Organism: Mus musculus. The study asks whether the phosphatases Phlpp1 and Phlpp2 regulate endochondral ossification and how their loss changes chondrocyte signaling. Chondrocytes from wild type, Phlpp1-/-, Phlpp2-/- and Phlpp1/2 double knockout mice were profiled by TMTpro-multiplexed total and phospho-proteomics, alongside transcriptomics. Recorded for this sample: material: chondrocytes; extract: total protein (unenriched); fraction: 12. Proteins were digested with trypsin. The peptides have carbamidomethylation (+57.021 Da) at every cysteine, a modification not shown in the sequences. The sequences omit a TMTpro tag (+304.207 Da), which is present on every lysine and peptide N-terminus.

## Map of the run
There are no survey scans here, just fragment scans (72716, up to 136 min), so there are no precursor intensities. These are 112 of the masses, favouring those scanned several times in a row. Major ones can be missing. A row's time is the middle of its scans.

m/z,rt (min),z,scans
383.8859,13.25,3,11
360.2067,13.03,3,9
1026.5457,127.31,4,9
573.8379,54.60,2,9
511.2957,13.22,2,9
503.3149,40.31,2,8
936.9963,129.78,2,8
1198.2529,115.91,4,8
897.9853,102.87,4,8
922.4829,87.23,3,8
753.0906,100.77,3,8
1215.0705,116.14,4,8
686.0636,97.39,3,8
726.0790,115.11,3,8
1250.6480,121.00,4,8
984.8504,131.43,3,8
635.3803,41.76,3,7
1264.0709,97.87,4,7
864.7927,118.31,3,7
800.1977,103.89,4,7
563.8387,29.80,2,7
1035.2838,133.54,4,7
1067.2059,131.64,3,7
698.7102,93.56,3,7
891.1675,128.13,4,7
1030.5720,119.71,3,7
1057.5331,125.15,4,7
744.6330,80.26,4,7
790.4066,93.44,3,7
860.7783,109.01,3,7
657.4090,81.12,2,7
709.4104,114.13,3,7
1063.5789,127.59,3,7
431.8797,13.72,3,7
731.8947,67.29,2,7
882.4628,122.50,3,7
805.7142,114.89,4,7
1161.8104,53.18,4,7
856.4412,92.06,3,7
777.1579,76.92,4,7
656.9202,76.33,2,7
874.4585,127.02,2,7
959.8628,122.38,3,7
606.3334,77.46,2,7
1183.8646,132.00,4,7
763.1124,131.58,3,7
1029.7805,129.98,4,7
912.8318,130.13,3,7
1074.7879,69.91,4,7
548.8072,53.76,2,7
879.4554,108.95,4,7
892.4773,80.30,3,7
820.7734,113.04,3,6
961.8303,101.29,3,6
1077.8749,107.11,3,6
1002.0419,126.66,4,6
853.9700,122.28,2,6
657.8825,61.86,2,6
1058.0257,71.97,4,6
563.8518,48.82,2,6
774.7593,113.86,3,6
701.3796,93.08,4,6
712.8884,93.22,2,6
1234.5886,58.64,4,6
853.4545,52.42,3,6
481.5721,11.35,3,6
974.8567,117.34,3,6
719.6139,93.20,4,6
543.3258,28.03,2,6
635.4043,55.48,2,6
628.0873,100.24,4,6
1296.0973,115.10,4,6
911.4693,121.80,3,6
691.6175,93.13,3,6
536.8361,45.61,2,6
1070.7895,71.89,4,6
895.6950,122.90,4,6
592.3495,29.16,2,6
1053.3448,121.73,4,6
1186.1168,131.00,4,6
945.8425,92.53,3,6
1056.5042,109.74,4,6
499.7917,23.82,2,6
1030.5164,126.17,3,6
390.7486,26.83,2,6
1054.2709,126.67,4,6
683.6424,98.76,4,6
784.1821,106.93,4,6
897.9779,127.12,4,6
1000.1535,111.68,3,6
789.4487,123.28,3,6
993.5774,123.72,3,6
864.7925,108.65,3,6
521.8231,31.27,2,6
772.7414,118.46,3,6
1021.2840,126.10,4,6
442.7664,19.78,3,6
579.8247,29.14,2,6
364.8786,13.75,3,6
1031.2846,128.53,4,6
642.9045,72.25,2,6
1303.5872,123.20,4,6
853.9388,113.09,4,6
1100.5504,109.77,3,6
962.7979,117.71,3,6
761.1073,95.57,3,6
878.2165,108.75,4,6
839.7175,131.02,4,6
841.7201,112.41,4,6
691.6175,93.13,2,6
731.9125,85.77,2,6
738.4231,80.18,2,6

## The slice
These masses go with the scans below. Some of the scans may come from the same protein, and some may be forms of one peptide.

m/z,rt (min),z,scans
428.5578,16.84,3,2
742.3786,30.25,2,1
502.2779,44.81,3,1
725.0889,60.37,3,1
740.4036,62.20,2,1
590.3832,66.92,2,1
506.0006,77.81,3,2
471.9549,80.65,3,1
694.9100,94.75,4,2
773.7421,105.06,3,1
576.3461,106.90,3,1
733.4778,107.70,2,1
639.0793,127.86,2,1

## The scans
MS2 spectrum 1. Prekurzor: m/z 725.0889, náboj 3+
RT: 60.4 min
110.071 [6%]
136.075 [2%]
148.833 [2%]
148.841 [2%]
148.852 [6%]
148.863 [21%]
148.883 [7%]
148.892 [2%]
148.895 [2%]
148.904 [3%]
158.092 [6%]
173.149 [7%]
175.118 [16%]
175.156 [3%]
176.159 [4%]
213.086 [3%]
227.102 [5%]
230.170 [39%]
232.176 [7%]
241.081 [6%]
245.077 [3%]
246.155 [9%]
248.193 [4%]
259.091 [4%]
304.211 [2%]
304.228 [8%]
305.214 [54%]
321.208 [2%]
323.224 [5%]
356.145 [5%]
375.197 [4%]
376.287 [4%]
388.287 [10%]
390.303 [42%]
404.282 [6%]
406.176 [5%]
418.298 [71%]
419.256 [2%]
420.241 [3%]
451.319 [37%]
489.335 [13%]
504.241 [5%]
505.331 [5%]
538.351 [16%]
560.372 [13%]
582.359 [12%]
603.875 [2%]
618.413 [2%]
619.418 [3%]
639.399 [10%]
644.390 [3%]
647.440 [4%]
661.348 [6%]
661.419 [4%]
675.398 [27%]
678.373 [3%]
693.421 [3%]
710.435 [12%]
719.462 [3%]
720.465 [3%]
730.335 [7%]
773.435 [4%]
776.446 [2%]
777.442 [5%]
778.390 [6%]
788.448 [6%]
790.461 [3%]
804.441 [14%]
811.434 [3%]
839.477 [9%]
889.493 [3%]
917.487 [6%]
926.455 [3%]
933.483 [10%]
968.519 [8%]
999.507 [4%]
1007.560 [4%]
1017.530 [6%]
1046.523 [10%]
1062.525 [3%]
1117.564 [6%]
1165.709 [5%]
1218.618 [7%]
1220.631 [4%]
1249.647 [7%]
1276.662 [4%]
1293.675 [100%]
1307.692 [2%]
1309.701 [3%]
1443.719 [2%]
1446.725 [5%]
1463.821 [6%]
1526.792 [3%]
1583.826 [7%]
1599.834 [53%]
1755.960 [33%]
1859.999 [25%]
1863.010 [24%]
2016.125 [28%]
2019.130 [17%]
Peak identities: y1 451.32; y2 538.35; y3 639.40; y4 710.44; y5 839.48; y5++ 420.24; y6 968.52; y10 1755.96; b1 418.30; b3 644.39; b4 773.44; b7 1463.82; a1 390.30; int PEE 356.15; int PEEK 788.45; int PEEKE 917.49; tag ion 305.21
Best candidate: LPEEKEEATSK (prob. 99%)
Protein: HEAT repeat-containing protein 1 (Heatr1, G3X9B1)

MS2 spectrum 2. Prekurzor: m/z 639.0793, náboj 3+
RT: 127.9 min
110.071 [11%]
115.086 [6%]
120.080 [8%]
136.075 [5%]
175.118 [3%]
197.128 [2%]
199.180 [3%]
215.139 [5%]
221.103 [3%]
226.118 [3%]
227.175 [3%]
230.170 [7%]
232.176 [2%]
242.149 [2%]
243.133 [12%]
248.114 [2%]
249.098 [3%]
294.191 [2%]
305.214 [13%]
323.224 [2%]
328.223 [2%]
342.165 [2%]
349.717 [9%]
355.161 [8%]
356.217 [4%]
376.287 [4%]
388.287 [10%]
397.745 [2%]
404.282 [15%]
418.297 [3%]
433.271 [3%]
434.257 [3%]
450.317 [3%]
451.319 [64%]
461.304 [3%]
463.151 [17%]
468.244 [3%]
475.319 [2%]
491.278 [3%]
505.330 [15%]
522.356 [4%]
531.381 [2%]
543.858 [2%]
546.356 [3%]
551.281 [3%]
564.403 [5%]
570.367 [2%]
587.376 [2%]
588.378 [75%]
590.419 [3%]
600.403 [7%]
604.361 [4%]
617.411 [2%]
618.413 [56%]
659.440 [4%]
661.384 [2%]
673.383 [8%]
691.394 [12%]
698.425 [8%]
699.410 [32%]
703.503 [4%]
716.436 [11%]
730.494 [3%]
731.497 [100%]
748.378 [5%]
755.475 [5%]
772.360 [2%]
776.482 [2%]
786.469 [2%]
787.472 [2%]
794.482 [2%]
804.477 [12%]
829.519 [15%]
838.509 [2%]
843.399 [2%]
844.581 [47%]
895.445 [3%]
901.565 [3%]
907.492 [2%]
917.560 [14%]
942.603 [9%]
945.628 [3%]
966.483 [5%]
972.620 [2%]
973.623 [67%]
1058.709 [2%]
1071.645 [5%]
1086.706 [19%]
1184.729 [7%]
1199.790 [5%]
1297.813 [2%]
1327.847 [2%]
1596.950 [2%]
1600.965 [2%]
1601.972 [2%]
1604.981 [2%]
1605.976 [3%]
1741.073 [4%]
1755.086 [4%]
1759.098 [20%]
Peak identities: y1 451.32; y2 588.38; y3 716.44; y4 829.52; y5 942.60; y6 1071.65; y7 1184.73; y8 1297.81; b1 404.28; b2 505.33; b3 618.41; b4 731.50; b5 844.58; b6 973.62; b7 1086.71; b8 1199.79; b9 1327.85; y2-H2O 570.37; y3-H2O 698.43; y3-NH3 699.41; b3-H2O 600.40; a1 376.29; a3 590.42; a4 703.50; a6 945.63; a7 1058.71; int TL-H2O 197.13; int LI-CO 199.18; int TL 215.14; int LI 227.18; int LQ 242.15; int LE 243.13; int TLI 328.22; int ILE 356.22; H immonium 110.07; tag ion 305.21
Best candidate: VTLILELLQHK (prob. 99%)
Protein: HEAT repeat-containing protein 1 (Heatr1, G3X9B1)

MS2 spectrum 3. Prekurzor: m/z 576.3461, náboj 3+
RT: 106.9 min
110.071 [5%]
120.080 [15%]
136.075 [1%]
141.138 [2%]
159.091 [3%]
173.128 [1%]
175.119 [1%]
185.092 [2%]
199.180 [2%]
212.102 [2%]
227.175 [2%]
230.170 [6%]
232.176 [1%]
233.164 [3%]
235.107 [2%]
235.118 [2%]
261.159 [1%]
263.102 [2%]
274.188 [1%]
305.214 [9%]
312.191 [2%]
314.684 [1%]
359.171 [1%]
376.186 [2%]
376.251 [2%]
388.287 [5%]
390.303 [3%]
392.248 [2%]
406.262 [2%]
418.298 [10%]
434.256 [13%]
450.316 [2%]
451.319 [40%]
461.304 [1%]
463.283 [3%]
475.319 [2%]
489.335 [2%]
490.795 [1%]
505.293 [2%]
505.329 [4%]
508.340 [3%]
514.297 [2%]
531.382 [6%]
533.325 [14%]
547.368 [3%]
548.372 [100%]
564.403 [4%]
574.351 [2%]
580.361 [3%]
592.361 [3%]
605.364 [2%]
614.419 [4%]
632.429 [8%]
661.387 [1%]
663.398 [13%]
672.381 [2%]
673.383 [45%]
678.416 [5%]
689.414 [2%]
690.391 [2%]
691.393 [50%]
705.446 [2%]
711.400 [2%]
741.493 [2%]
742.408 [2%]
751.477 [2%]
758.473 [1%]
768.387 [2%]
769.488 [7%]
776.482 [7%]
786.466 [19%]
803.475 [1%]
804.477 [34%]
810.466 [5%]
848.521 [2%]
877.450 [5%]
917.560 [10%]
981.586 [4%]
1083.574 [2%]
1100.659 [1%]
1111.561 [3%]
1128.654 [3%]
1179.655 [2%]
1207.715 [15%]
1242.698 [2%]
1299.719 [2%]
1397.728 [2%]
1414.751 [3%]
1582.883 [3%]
Peak identities: y1 451.32; y2 548.37; y3 663.40; y4 810.47; b1 434.26; b2 533.33; b4 691.39; b5 804.48; b6 917.56; b8 1179.66; b4-H2O 673.38; b5-H2O 786.47; a1 406.26; a2 505.33; a5 776.48; int LL-CO 199.18; int LL 227.18; int LF-CO 233.16; int FD-CO 235.11; int LF 261.16; int FD 263.10; int LFD 376.19; F immonium 120.08; tag ion 305.21
Best candidate: EVASLLFDPK (prob. 99%)
Protein: HEAT repeat-containing protein 1 (Heatr1, G3X9B1)

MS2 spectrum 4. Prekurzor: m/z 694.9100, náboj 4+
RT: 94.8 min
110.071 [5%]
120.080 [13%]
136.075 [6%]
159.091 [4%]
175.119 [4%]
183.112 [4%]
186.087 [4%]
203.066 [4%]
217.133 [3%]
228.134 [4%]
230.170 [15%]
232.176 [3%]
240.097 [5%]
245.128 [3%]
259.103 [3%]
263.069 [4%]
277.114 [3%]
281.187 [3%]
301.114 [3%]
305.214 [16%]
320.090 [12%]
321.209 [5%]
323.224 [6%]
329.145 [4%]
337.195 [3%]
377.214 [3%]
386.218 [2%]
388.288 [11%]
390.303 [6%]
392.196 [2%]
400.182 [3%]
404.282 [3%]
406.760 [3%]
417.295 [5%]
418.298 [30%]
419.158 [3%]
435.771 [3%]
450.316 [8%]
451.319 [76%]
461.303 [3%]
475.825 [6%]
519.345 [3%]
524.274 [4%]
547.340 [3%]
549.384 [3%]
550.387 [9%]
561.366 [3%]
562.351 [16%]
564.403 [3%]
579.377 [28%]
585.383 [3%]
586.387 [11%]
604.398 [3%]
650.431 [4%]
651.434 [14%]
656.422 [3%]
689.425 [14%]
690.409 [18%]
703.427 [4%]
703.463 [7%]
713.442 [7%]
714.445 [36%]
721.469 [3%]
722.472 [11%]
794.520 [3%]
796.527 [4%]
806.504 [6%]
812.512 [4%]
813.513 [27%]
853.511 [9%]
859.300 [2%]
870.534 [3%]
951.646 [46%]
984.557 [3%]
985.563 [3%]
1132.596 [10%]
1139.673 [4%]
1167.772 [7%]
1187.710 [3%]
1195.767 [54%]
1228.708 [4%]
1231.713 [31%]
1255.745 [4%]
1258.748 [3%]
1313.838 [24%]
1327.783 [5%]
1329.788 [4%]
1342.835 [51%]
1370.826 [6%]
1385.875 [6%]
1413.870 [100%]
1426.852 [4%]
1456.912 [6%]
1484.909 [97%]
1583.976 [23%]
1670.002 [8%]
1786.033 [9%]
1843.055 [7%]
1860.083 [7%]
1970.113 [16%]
Peak identities: y1 451.32; y2 579.38; y4 806.50; b1 418.30; b2 519.35; b3 951.65; b5 1195.77; b6 1342.84; b7 1413.87; b8 1484.91; b9 1583.98; b11 1786.03; b12 1843.06; y2-H2O 561.37; y2-NH3 562.35; y3-H2O 689.43; a1 390.30; a5 1167.77; a7 1385.88; a8 1456.91; precursor-H2O++++ 690.41; int GQ 186.09; int SD 203.07; int PF-CO 217.13; int QV 228.13; int PF 245.13; int DGQ 301.11; int PFF 392.20; int DGQV 400.18; F immonium 120.08; tag ion 305.21
Best candidate: ITKPFFAAVSDGQVQQK (prob. 99%)
Protein: HEAT repeat-containing protein 1 (Heatr1, G3X9B1)

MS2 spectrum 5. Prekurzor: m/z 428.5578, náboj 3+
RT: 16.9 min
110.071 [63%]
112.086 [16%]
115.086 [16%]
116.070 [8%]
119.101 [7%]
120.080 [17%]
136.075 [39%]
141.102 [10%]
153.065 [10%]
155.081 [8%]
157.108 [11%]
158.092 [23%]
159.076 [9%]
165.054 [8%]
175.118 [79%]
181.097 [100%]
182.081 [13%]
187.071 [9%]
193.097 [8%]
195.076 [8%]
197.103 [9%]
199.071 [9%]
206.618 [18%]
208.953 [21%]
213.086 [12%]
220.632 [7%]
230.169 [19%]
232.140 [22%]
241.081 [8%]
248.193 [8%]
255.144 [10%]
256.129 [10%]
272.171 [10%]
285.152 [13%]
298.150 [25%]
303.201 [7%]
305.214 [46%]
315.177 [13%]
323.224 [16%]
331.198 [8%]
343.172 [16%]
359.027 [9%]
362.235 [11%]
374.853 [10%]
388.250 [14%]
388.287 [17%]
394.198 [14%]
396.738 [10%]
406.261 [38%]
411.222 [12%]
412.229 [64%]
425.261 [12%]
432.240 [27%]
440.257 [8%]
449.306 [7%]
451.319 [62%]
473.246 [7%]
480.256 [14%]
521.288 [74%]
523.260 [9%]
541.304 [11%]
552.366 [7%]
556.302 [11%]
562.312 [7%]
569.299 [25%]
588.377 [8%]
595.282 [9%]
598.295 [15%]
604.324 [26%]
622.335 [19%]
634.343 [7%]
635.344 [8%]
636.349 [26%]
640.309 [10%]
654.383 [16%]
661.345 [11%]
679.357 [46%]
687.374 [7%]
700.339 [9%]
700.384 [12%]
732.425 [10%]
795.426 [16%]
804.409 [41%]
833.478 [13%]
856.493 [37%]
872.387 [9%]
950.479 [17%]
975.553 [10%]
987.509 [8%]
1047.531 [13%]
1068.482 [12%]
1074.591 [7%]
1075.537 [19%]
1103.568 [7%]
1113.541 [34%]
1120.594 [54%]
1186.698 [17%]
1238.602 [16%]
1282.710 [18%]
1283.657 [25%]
Peak identities: no assignments
Best candidate: unidentified

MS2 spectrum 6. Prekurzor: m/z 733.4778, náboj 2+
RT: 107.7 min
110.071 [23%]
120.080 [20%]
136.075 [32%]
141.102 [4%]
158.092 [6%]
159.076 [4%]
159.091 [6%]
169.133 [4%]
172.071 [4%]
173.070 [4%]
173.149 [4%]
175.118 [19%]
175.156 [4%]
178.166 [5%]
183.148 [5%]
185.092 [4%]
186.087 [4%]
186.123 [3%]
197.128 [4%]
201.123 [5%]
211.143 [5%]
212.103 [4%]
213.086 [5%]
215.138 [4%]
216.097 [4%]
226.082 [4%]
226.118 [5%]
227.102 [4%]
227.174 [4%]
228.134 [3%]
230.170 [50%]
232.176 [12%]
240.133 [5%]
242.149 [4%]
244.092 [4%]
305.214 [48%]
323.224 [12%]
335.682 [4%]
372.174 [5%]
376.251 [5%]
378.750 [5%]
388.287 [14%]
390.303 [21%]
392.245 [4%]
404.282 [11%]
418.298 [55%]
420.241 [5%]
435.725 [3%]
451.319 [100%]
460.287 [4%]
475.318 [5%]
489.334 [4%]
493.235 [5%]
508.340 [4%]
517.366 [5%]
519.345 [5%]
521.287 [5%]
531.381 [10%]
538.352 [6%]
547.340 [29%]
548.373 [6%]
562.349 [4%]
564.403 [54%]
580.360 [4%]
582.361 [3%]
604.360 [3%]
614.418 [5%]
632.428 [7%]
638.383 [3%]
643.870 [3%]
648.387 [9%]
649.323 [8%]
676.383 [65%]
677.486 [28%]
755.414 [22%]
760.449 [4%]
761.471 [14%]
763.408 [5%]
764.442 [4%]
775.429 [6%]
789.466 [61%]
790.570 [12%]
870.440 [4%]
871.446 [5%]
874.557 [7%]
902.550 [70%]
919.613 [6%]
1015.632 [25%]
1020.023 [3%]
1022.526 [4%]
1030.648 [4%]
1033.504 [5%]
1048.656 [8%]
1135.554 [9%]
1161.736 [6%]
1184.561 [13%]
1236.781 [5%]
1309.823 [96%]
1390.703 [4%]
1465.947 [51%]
Peak identities: y1 451.32; y2 564.40; y3 677.49; y4 790.57; y5 919.61; y6 1048.66; b1 418.30; b2 547.34; b3 676.38; b4 789.47; b5 902.55; b6 1015.63; y6-H2O 1030.65; a1 390.30; a2 519.35; a3 648.39; a4 761.47; a5 874.56; precursor 1465.95; int LL 227.17; int EEL 372.17; tag ion 305.21
Best candidate: LEELLIK (prob. 45%); else LEEILIK (prob. 45%)
These differ only by I and L, which have the same mass.
Protein: HEAT repeat-containing protein 1 (Heatr1, G3X9B1) (or a close relative)

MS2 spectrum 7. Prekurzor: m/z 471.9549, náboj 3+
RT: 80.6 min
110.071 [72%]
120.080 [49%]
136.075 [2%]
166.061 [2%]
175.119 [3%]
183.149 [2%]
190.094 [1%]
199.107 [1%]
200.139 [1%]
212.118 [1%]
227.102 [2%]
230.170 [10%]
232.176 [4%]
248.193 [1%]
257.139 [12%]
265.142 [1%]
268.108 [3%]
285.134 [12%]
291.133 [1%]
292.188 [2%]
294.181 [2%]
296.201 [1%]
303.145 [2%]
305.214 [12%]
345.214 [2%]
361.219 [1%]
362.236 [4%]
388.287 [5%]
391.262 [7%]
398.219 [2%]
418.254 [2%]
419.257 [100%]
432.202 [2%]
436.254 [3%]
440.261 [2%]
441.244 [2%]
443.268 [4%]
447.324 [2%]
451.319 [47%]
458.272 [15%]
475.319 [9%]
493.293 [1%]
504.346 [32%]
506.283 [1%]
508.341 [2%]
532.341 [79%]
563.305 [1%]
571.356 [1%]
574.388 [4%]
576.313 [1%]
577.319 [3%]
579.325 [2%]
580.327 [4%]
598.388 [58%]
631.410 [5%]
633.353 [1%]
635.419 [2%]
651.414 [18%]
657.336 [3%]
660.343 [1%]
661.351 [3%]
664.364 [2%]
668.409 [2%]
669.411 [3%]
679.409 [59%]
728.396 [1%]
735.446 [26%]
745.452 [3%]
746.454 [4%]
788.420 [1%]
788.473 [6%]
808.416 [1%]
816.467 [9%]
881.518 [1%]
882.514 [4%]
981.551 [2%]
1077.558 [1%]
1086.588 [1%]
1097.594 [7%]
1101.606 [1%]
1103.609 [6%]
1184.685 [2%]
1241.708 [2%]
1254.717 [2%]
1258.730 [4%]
Peak identities: y1 175.12; y3 361.22; y4 458.27; y5 571.36; y6 668.41; b1 362.24; b2 475.32; b3 574.39; b4 631.41; b5 745.45; y4-H2O 440.26; y4-NH3 441.24; a2 447.32; tag ion 305.21; y6 isotope 669.41; b5 isotope 746.45
Best candidate: GLVGNPLPSVR selected as M+1 (prob. 90%)
Protein: HEAT repeat-containing protein 1 (Heatr1, G3X9B1)

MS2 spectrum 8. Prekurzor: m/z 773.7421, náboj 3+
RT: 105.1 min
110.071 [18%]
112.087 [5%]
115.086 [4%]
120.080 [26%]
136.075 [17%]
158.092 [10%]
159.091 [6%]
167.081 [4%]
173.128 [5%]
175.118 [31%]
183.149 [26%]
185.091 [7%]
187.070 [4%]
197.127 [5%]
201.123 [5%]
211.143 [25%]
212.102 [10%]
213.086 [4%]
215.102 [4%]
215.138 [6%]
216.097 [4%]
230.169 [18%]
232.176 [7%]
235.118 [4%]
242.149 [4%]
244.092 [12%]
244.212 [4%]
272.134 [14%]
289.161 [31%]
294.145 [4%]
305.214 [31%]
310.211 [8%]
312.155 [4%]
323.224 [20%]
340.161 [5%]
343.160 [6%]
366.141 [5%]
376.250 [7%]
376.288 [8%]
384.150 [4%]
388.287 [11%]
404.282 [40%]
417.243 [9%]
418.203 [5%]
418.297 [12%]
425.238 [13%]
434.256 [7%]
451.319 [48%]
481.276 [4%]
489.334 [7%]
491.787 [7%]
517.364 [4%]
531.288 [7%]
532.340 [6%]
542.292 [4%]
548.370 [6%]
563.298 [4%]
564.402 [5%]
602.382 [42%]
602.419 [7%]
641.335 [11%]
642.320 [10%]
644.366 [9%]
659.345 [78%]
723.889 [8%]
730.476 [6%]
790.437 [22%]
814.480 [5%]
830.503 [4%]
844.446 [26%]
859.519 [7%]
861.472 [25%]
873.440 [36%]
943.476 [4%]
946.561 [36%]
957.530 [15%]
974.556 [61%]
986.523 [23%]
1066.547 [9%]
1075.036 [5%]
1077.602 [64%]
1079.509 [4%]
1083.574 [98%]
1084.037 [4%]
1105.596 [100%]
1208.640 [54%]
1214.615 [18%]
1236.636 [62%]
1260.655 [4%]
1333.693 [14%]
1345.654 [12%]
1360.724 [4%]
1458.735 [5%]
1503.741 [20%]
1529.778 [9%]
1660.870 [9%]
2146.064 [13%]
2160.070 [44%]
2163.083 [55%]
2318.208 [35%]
Peak identities: y1 175.12; y2 289.16; y3 418.20; y4 531.29; y5 659.35; y7 873.44; y8 986.52; y9 1083.57; y9++ 542.29; y10 1214.62; y11 1345.65; y12 1458.74; y13 1529.78; y16++ 943.48; b1 434.26; b4 790.44; b5 861.47; b6 974.56; b7 1105.60; b8 1236.64; b9 1333.69; b10++ 723.89; b12 1660.87; y1-NH3 158.09; y2-NH3 272.13; y5-H2O 641.34; y5-NH3 642.32; y9-NH3 1066.55; b3-NH3 644.37; b5-NH3 844.45; b6-NH3 957.53; a6 946.56; a7 1077.60; a8 1208.64; int PL-CO 183.15; int PL 211.14; int VD 215.10; int DQ-CO 216.10; int QL 242.15; int DQ 244.09; int PLV 310.21; int VDQ 343.16; int PLVD 425.24; R-NH3 immonium 112.09; tag ion 305.21
Best candidate: ERAEALMMPLVDQLENR (prob. 99%)
Protein: HEAT repeat-containing protein 1 (Heatr1, G3X9B1)

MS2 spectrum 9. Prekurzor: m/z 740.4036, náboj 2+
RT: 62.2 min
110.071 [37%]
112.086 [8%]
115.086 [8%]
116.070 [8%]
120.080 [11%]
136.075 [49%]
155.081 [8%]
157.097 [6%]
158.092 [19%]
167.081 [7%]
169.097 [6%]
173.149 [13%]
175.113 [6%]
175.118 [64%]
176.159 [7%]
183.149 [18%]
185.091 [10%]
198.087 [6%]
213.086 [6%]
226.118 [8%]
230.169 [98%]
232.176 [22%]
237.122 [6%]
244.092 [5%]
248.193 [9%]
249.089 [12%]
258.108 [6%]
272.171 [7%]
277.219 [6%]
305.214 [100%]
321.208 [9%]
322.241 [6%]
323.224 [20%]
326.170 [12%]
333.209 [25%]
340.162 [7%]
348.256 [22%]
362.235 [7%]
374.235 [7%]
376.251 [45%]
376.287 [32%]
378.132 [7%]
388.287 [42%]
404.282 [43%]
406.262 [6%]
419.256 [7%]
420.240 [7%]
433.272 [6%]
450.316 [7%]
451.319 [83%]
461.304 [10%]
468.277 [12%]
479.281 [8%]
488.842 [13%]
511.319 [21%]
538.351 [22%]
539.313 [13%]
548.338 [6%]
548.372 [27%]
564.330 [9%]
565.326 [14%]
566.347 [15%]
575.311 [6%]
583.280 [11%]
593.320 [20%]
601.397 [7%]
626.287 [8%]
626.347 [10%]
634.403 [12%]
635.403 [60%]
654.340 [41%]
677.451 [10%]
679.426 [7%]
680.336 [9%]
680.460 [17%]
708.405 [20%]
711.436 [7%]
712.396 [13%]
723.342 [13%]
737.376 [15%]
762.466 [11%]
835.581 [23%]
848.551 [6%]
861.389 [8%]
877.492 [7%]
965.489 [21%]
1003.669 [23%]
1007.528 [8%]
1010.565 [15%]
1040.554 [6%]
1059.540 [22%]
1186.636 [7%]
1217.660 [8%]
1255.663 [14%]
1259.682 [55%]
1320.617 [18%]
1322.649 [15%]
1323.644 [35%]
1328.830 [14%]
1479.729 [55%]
Peak identities: y1 451.32; y2 566.35; y3 679.43; b1 376.25; b2 539.31; b3 654.34; y2-H2O 548.34; y4-CH4SO 762.47; y5-CH4SO 877.49; y6-CH4SO 1040.55; b4-CH4SO 737.38; b6-CH4SO 965.49; a1 348.26; a2 511.32; a3 626.35; precursor-CH4SO++ 708.41; Y immonium 136.08; tag ion 305.21
Best candidate: AYDM[Oxidation]LDK (prob. 98%)
Protein: HEAT repeat-containing protein 1 (Heatr1, G3X9B1)

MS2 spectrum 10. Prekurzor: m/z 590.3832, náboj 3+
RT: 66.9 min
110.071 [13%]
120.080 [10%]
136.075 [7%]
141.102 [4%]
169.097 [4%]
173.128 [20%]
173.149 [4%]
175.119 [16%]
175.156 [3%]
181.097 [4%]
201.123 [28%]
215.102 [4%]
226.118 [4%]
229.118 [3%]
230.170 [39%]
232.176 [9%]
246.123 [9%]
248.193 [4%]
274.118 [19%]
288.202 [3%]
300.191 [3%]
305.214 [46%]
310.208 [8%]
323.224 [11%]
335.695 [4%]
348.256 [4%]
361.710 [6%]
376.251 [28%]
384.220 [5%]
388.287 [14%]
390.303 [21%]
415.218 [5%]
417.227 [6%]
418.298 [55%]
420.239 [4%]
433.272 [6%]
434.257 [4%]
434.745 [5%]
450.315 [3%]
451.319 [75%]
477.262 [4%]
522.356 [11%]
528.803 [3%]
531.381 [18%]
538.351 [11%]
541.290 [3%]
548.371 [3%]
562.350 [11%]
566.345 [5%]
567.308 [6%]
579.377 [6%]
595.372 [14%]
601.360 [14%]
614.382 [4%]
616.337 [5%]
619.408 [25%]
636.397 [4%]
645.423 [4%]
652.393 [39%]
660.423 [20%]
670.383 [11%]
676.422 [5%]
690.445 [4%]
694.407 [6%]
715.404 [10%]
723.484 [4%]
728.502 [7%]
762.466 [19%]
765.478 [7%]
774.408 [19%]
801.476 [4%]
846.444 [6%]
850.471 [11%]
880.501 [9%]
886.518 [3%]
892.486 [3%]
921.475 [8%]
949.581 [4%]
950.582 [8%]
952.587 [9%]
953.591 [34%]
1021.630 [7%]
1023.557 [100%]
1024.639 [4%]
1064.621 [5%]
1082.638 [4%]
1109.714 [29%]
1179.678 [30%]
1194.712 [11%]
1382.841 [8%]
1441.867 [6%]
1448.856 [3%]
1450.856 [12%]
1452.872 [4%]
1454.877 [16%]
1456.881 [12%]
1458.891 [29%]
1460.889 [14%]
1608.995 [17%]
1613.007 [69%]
Peak identities: y1 451.32; y4 1109.71; y6++ 676.42; b1 418.30; b2 531.38; b3 660.42; b5 886.52; a1 390.30; tag ion 305.21
Best candidate: LIEPEKK (prob. 60%); else LLEPEKK (prob. 25%); else another sequence or form (prob. 15%)
These differ only by I and L, which have the same mass.
Protein: HEAT repeat-containing protein 1 (Heatr1, G3X9B1)

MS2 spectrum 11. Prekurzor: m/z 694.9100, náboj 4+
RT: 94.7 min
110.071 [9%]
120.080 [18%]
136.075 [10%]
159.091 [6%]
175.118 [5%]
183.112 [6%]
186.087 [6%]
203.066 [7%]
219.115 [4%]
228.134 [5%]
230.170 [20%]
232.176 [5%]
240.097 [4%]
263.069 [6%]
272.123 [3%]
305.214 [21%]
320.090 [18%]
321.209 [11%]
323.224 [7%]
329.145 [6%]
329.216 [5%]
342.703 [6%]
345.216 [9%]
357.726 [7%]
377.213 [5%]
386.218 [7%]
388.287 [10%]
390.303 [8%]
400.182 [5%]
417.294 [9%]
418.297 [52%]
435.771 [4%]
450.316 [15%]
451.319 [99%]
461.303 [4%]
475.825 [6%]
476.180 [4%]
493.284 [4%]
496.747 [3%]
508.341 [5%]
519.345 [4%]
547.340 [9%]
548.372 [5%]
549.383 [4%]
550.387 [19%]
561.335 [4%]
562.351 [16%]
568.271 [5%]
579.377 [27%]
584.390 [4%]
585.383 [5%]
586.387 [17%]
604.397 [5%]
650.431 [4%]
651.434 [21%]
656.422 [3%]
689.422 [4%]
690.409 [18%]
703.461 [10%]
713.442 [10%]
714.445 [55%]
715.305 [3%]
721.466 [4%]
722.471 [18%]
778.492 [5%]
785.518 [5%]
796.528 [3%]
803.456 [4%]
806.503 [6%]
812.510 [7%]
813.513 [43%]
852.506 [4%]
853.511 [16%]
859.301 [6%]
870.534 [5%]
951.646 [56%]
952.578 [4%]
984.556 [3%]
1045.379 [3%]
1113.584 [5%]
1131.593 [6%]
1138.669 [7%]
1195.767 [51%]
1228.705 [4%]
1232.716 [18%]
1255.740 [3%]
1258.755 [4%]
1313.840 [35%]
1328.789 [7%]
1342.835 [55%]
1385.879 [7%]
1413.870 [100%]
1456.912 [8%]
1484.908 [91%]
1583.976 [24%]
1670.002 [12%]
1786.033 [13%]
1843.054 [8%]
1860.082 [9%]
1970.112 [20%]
The same precursor as scan 4 and at about the same time. The peaks in common include that scan's b7, b8, b9, b11, b12, y1, y2 and y4.
Peak identities: y1 451.32; y2 579.38; y4 806.50; b1 418.30; b2 519.35; b3 951.65; b5 1195.77; b6 1342.84; b7 1413.87; b8 1484.91; b9 1583.98; b11 1786.03; b12 1843.05; y2-NH3 562.35; y3-H2O 689.42; a1 390.30; a7 1385.88; a8 1456.91; precursor-H2O++++ 690.41; int GQ 186.09; int SD 203.07; int QV 228.13; int DGQV 400.18; F immonium 120.08; tag ion 305.21
Best candidate: ITKPFFAAVSDGQVQQK (prob. 99%)
Protein: HEAT repeat-containing protein 1 (Heatr1, G3X9B1)

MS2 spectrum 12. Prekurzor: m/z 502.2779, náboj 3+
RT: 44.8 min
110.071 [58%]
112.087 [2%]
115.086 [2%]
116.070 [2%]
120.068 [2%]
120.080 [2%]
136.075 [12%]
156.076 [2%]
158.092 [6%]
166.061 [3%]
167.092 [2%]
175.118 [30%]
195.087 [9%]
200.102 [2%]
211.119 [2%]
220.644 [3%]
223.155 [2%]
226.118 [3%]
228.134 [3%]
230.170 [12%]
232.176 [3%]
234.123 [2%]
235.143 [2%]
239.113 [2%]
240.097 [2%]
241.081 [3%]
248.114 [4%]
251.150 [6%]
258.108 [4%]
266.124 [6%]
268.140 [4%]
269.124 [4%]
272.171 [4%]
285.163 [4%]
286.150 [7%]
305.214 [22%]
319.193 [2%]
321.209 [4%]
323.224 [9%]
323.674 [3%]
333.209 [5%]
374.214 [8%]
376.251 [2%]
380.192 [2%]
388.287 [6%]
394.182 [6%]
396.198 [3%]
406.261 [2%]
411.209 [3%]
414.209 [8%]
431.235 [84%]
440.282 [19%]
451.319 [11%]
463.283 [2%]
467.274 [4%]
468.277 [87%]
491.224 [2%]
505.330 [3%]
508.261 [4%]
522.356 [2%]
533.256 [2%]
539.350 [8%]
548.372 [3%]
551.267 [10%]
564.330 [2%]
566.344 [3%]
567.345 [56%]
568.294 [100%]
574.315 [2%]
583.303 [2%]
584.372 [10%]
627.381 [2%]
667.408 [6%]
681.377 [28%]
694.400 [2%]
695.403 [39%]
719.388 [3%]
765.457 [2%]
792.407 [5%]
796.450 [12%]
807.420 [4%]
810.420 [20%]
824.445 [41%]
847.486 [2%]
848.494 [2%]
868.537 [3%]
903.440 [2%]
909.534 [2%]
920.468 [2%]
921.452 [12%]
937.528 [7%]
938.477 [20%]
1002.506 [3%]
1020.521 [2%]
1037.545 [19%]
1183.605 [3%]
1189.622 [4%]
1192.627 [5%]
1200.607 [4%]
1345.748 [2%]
Peak identities: y1 175.12; y3 374.21; y4 431.24; y5 568.29; y6 681.38; y7 810.42; y8 938.48; y9 1037.55; b1 468.28; b2 567.35; b3 695.40; b4 824.45; b5 937.53; y1-NH3 158.09; y2-NH3 286.15; y4-NH3 414.21; y5-NH3 551.27; y7-H2O 792.41; y8-H2O 920.47; y8-NH3 921.45; y9-NH3 1020.52; b4-NH3 807.42; a1 440.28; a2 539.35; a3 667.41; a4 796.45; a5 909.53; int HG-CO 167.09; int HG 195.09; int AQ 200.10; int LH-CO 223.16; int VQ 228.13; int QE-H2O 240.10; int LH 251.15; int QE 258.11; int HGA 266.12; int ELH 380.19; int HGAQ 394.18; H immonium 110.07; R-NH3 immonium 112.09; Y immonium 136.08; tag ion 305.21
Best candidate: YVQELHGAQR (prob. 99%)
Protein: HEAT repeat-containing protein 1 (Heatr1, G3X9B1)

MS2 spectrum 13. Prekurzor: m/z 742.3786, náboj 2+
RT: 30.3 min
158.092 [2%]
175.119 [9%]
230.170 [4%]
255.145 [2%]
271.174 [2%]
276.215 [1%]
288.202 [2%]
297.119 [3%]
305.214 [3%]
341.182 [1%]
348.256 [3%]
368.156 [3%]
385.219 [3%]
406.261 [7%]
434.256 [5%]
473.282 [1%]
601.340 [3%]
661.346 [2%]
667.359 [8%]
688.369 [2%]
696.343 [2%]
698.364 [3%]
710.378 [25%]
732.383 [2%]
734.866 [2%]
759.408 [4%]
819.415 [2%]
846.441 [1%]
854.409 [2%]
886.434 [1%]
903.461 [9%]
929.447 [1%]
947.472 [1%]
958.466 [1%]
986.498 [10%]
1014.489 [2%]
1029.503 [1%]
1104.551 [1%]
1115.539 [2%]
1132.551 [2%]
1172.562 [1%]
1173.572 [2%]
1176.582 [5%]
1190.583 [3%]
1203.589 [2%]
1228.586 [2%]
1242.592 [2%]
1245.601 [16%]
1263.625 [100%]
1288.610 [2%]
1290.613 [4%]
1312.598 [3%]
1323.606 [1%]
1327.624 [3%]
Peak identities: y1 175.12; y2 288.20; y4 473.28; y5 601.34; y6 688.37; y7 759.41; y8 846.44; y9 903.46; b1 434.26; y1-NH3 158.09; y2-NH3 271.17; y3-NH3 385.22; y9-NH3 886.43; y10-CH4SO 986.50; b4-CH4SO 661.35; b5-CH4SO 732.38; b6-CH4SO 819.42; b7-CH4SO 947.47; b9-CH4SO 1132.55; a1 406.26; precursor-CH4SO++ 710.38; tag ion 305.21
Best candidate: EM[Oxidation]GSASQANIR (prob. 99%)
Protein: HEAT repeat-containing protein 1 (Heatr1, G3X9B1)

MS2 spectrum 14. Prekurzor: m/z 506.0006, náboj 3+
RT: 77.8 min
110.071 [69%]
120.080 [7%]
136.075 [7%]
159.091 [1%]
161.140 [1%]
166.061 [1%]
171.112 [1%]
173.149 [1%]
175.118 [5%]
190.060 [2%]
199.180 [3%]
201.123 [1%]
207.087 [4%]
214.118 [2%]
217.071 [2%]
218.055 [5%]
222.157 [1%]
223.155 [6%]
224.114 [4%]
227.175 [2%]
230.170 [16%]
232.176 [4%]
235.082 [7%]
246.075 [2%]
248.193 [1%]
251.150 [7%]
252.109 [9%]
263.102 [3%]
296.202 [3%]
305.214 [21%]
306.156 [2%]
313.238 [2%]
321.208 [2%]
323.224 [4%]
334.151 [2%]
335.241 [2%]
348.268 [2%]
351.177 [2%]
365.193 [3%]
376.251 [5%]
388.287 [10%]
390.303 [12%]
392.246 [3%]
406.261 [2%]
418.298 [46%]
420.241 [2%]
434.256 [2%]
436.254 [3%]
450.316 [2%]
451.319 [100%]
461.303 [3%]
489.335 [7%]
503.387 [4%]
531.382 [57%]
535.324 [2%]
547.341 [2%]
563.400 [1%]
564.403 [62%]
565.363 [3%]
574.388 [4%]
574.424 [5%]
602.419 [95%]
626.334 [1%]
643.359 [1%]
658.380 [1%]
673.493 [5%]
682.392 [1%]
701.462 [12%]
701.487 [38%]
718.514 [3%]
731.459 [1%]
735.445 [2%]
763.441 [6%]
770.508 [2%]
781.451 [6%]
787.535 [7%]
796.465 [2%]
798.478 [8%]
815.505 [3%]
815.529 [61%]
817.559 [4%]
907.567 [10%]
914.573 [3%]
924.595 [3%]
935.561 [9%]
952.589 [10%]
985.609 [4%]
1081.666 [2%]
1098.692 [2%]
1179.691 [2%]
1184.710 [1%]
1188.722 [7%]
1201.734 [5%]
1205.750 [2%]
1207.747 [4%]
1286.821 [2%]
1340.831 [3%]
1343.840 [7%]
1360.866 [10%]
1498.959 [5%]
Peak identities: y1 451.32; y2 564.40; y3 701.46; y4 815.51; y5 914.57; y6 985.61; y7 1098.69; b1 418.30; b2 531.38; b3 602.42; b4 701.49; b5 815.53; b6 952.59; y4-NH3 798.48; y7-NH3 1081.67; b6-NH3 935.56; a1 390.30; a2 503.39; a3 574.42; a4 673.49; a5 787.54; a6 924.60; int AV 171.11; int VN 214.12; int HL-CO 223.16; int NH-CO 224.11; int HL 251.15; int NH 252.11; int VNH 351.18; int NHL 365.19; H immonium 110.07; tag ion 305.21
Best candidate: LLAVNHLK (prob. 99%)
Protein: HEAT repeat-containing protein 1 (Heatr1, G3X9B1)

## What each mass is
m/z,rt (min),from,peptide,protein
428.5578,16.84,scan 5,unknown,-
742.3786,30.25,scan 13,EM[Oxidation]GSASQANIR,Heatr1
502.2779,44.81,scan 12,YVQELHGAQR,Heatr1
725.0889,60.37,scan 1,LPEEKEEATSK,Heatr1
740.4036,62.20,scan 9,AYDM[Oxidation]LDK,Heatr1
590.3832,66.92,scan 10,LIEPEKK (I or L uncertain),Heatr1
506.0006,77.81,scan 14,LLAVNHLK,Heatr1
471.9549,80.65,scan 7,GLVGNPLPSVR selected as M+1,Heatr1
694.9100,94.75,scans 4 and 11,ITKPFFAAVSDGQVQQK,Heatr1
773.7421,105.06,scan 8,ERAEALMMPLVDQLENR,Heatr1
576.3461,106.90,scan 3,EVASLLFDPK,Heatr1
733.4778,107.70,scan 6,LEELLIK (I or L uncertain),Heatr1 (or a close relative)
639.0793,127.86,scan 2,VTLILELLQHK,Heatr1

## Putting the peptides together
- Scans 1, 2, 3, 4, 6, 7, 8, 9, 10, 11, 12, 13 and 14: 12 peptides of HEAT repeat-containing protein 1 (Heatr1, G3X9B1). These scans cover residues 25-34, 379-385, 496-503, 771-780, 1110-1126, 1207-1217, 1473-1483, 1583-1589, 1605-1615, 1698-1704, 1794-1804 and 2013-2029 of its 2143 residues. 1 of the peptides could also come from a close relative.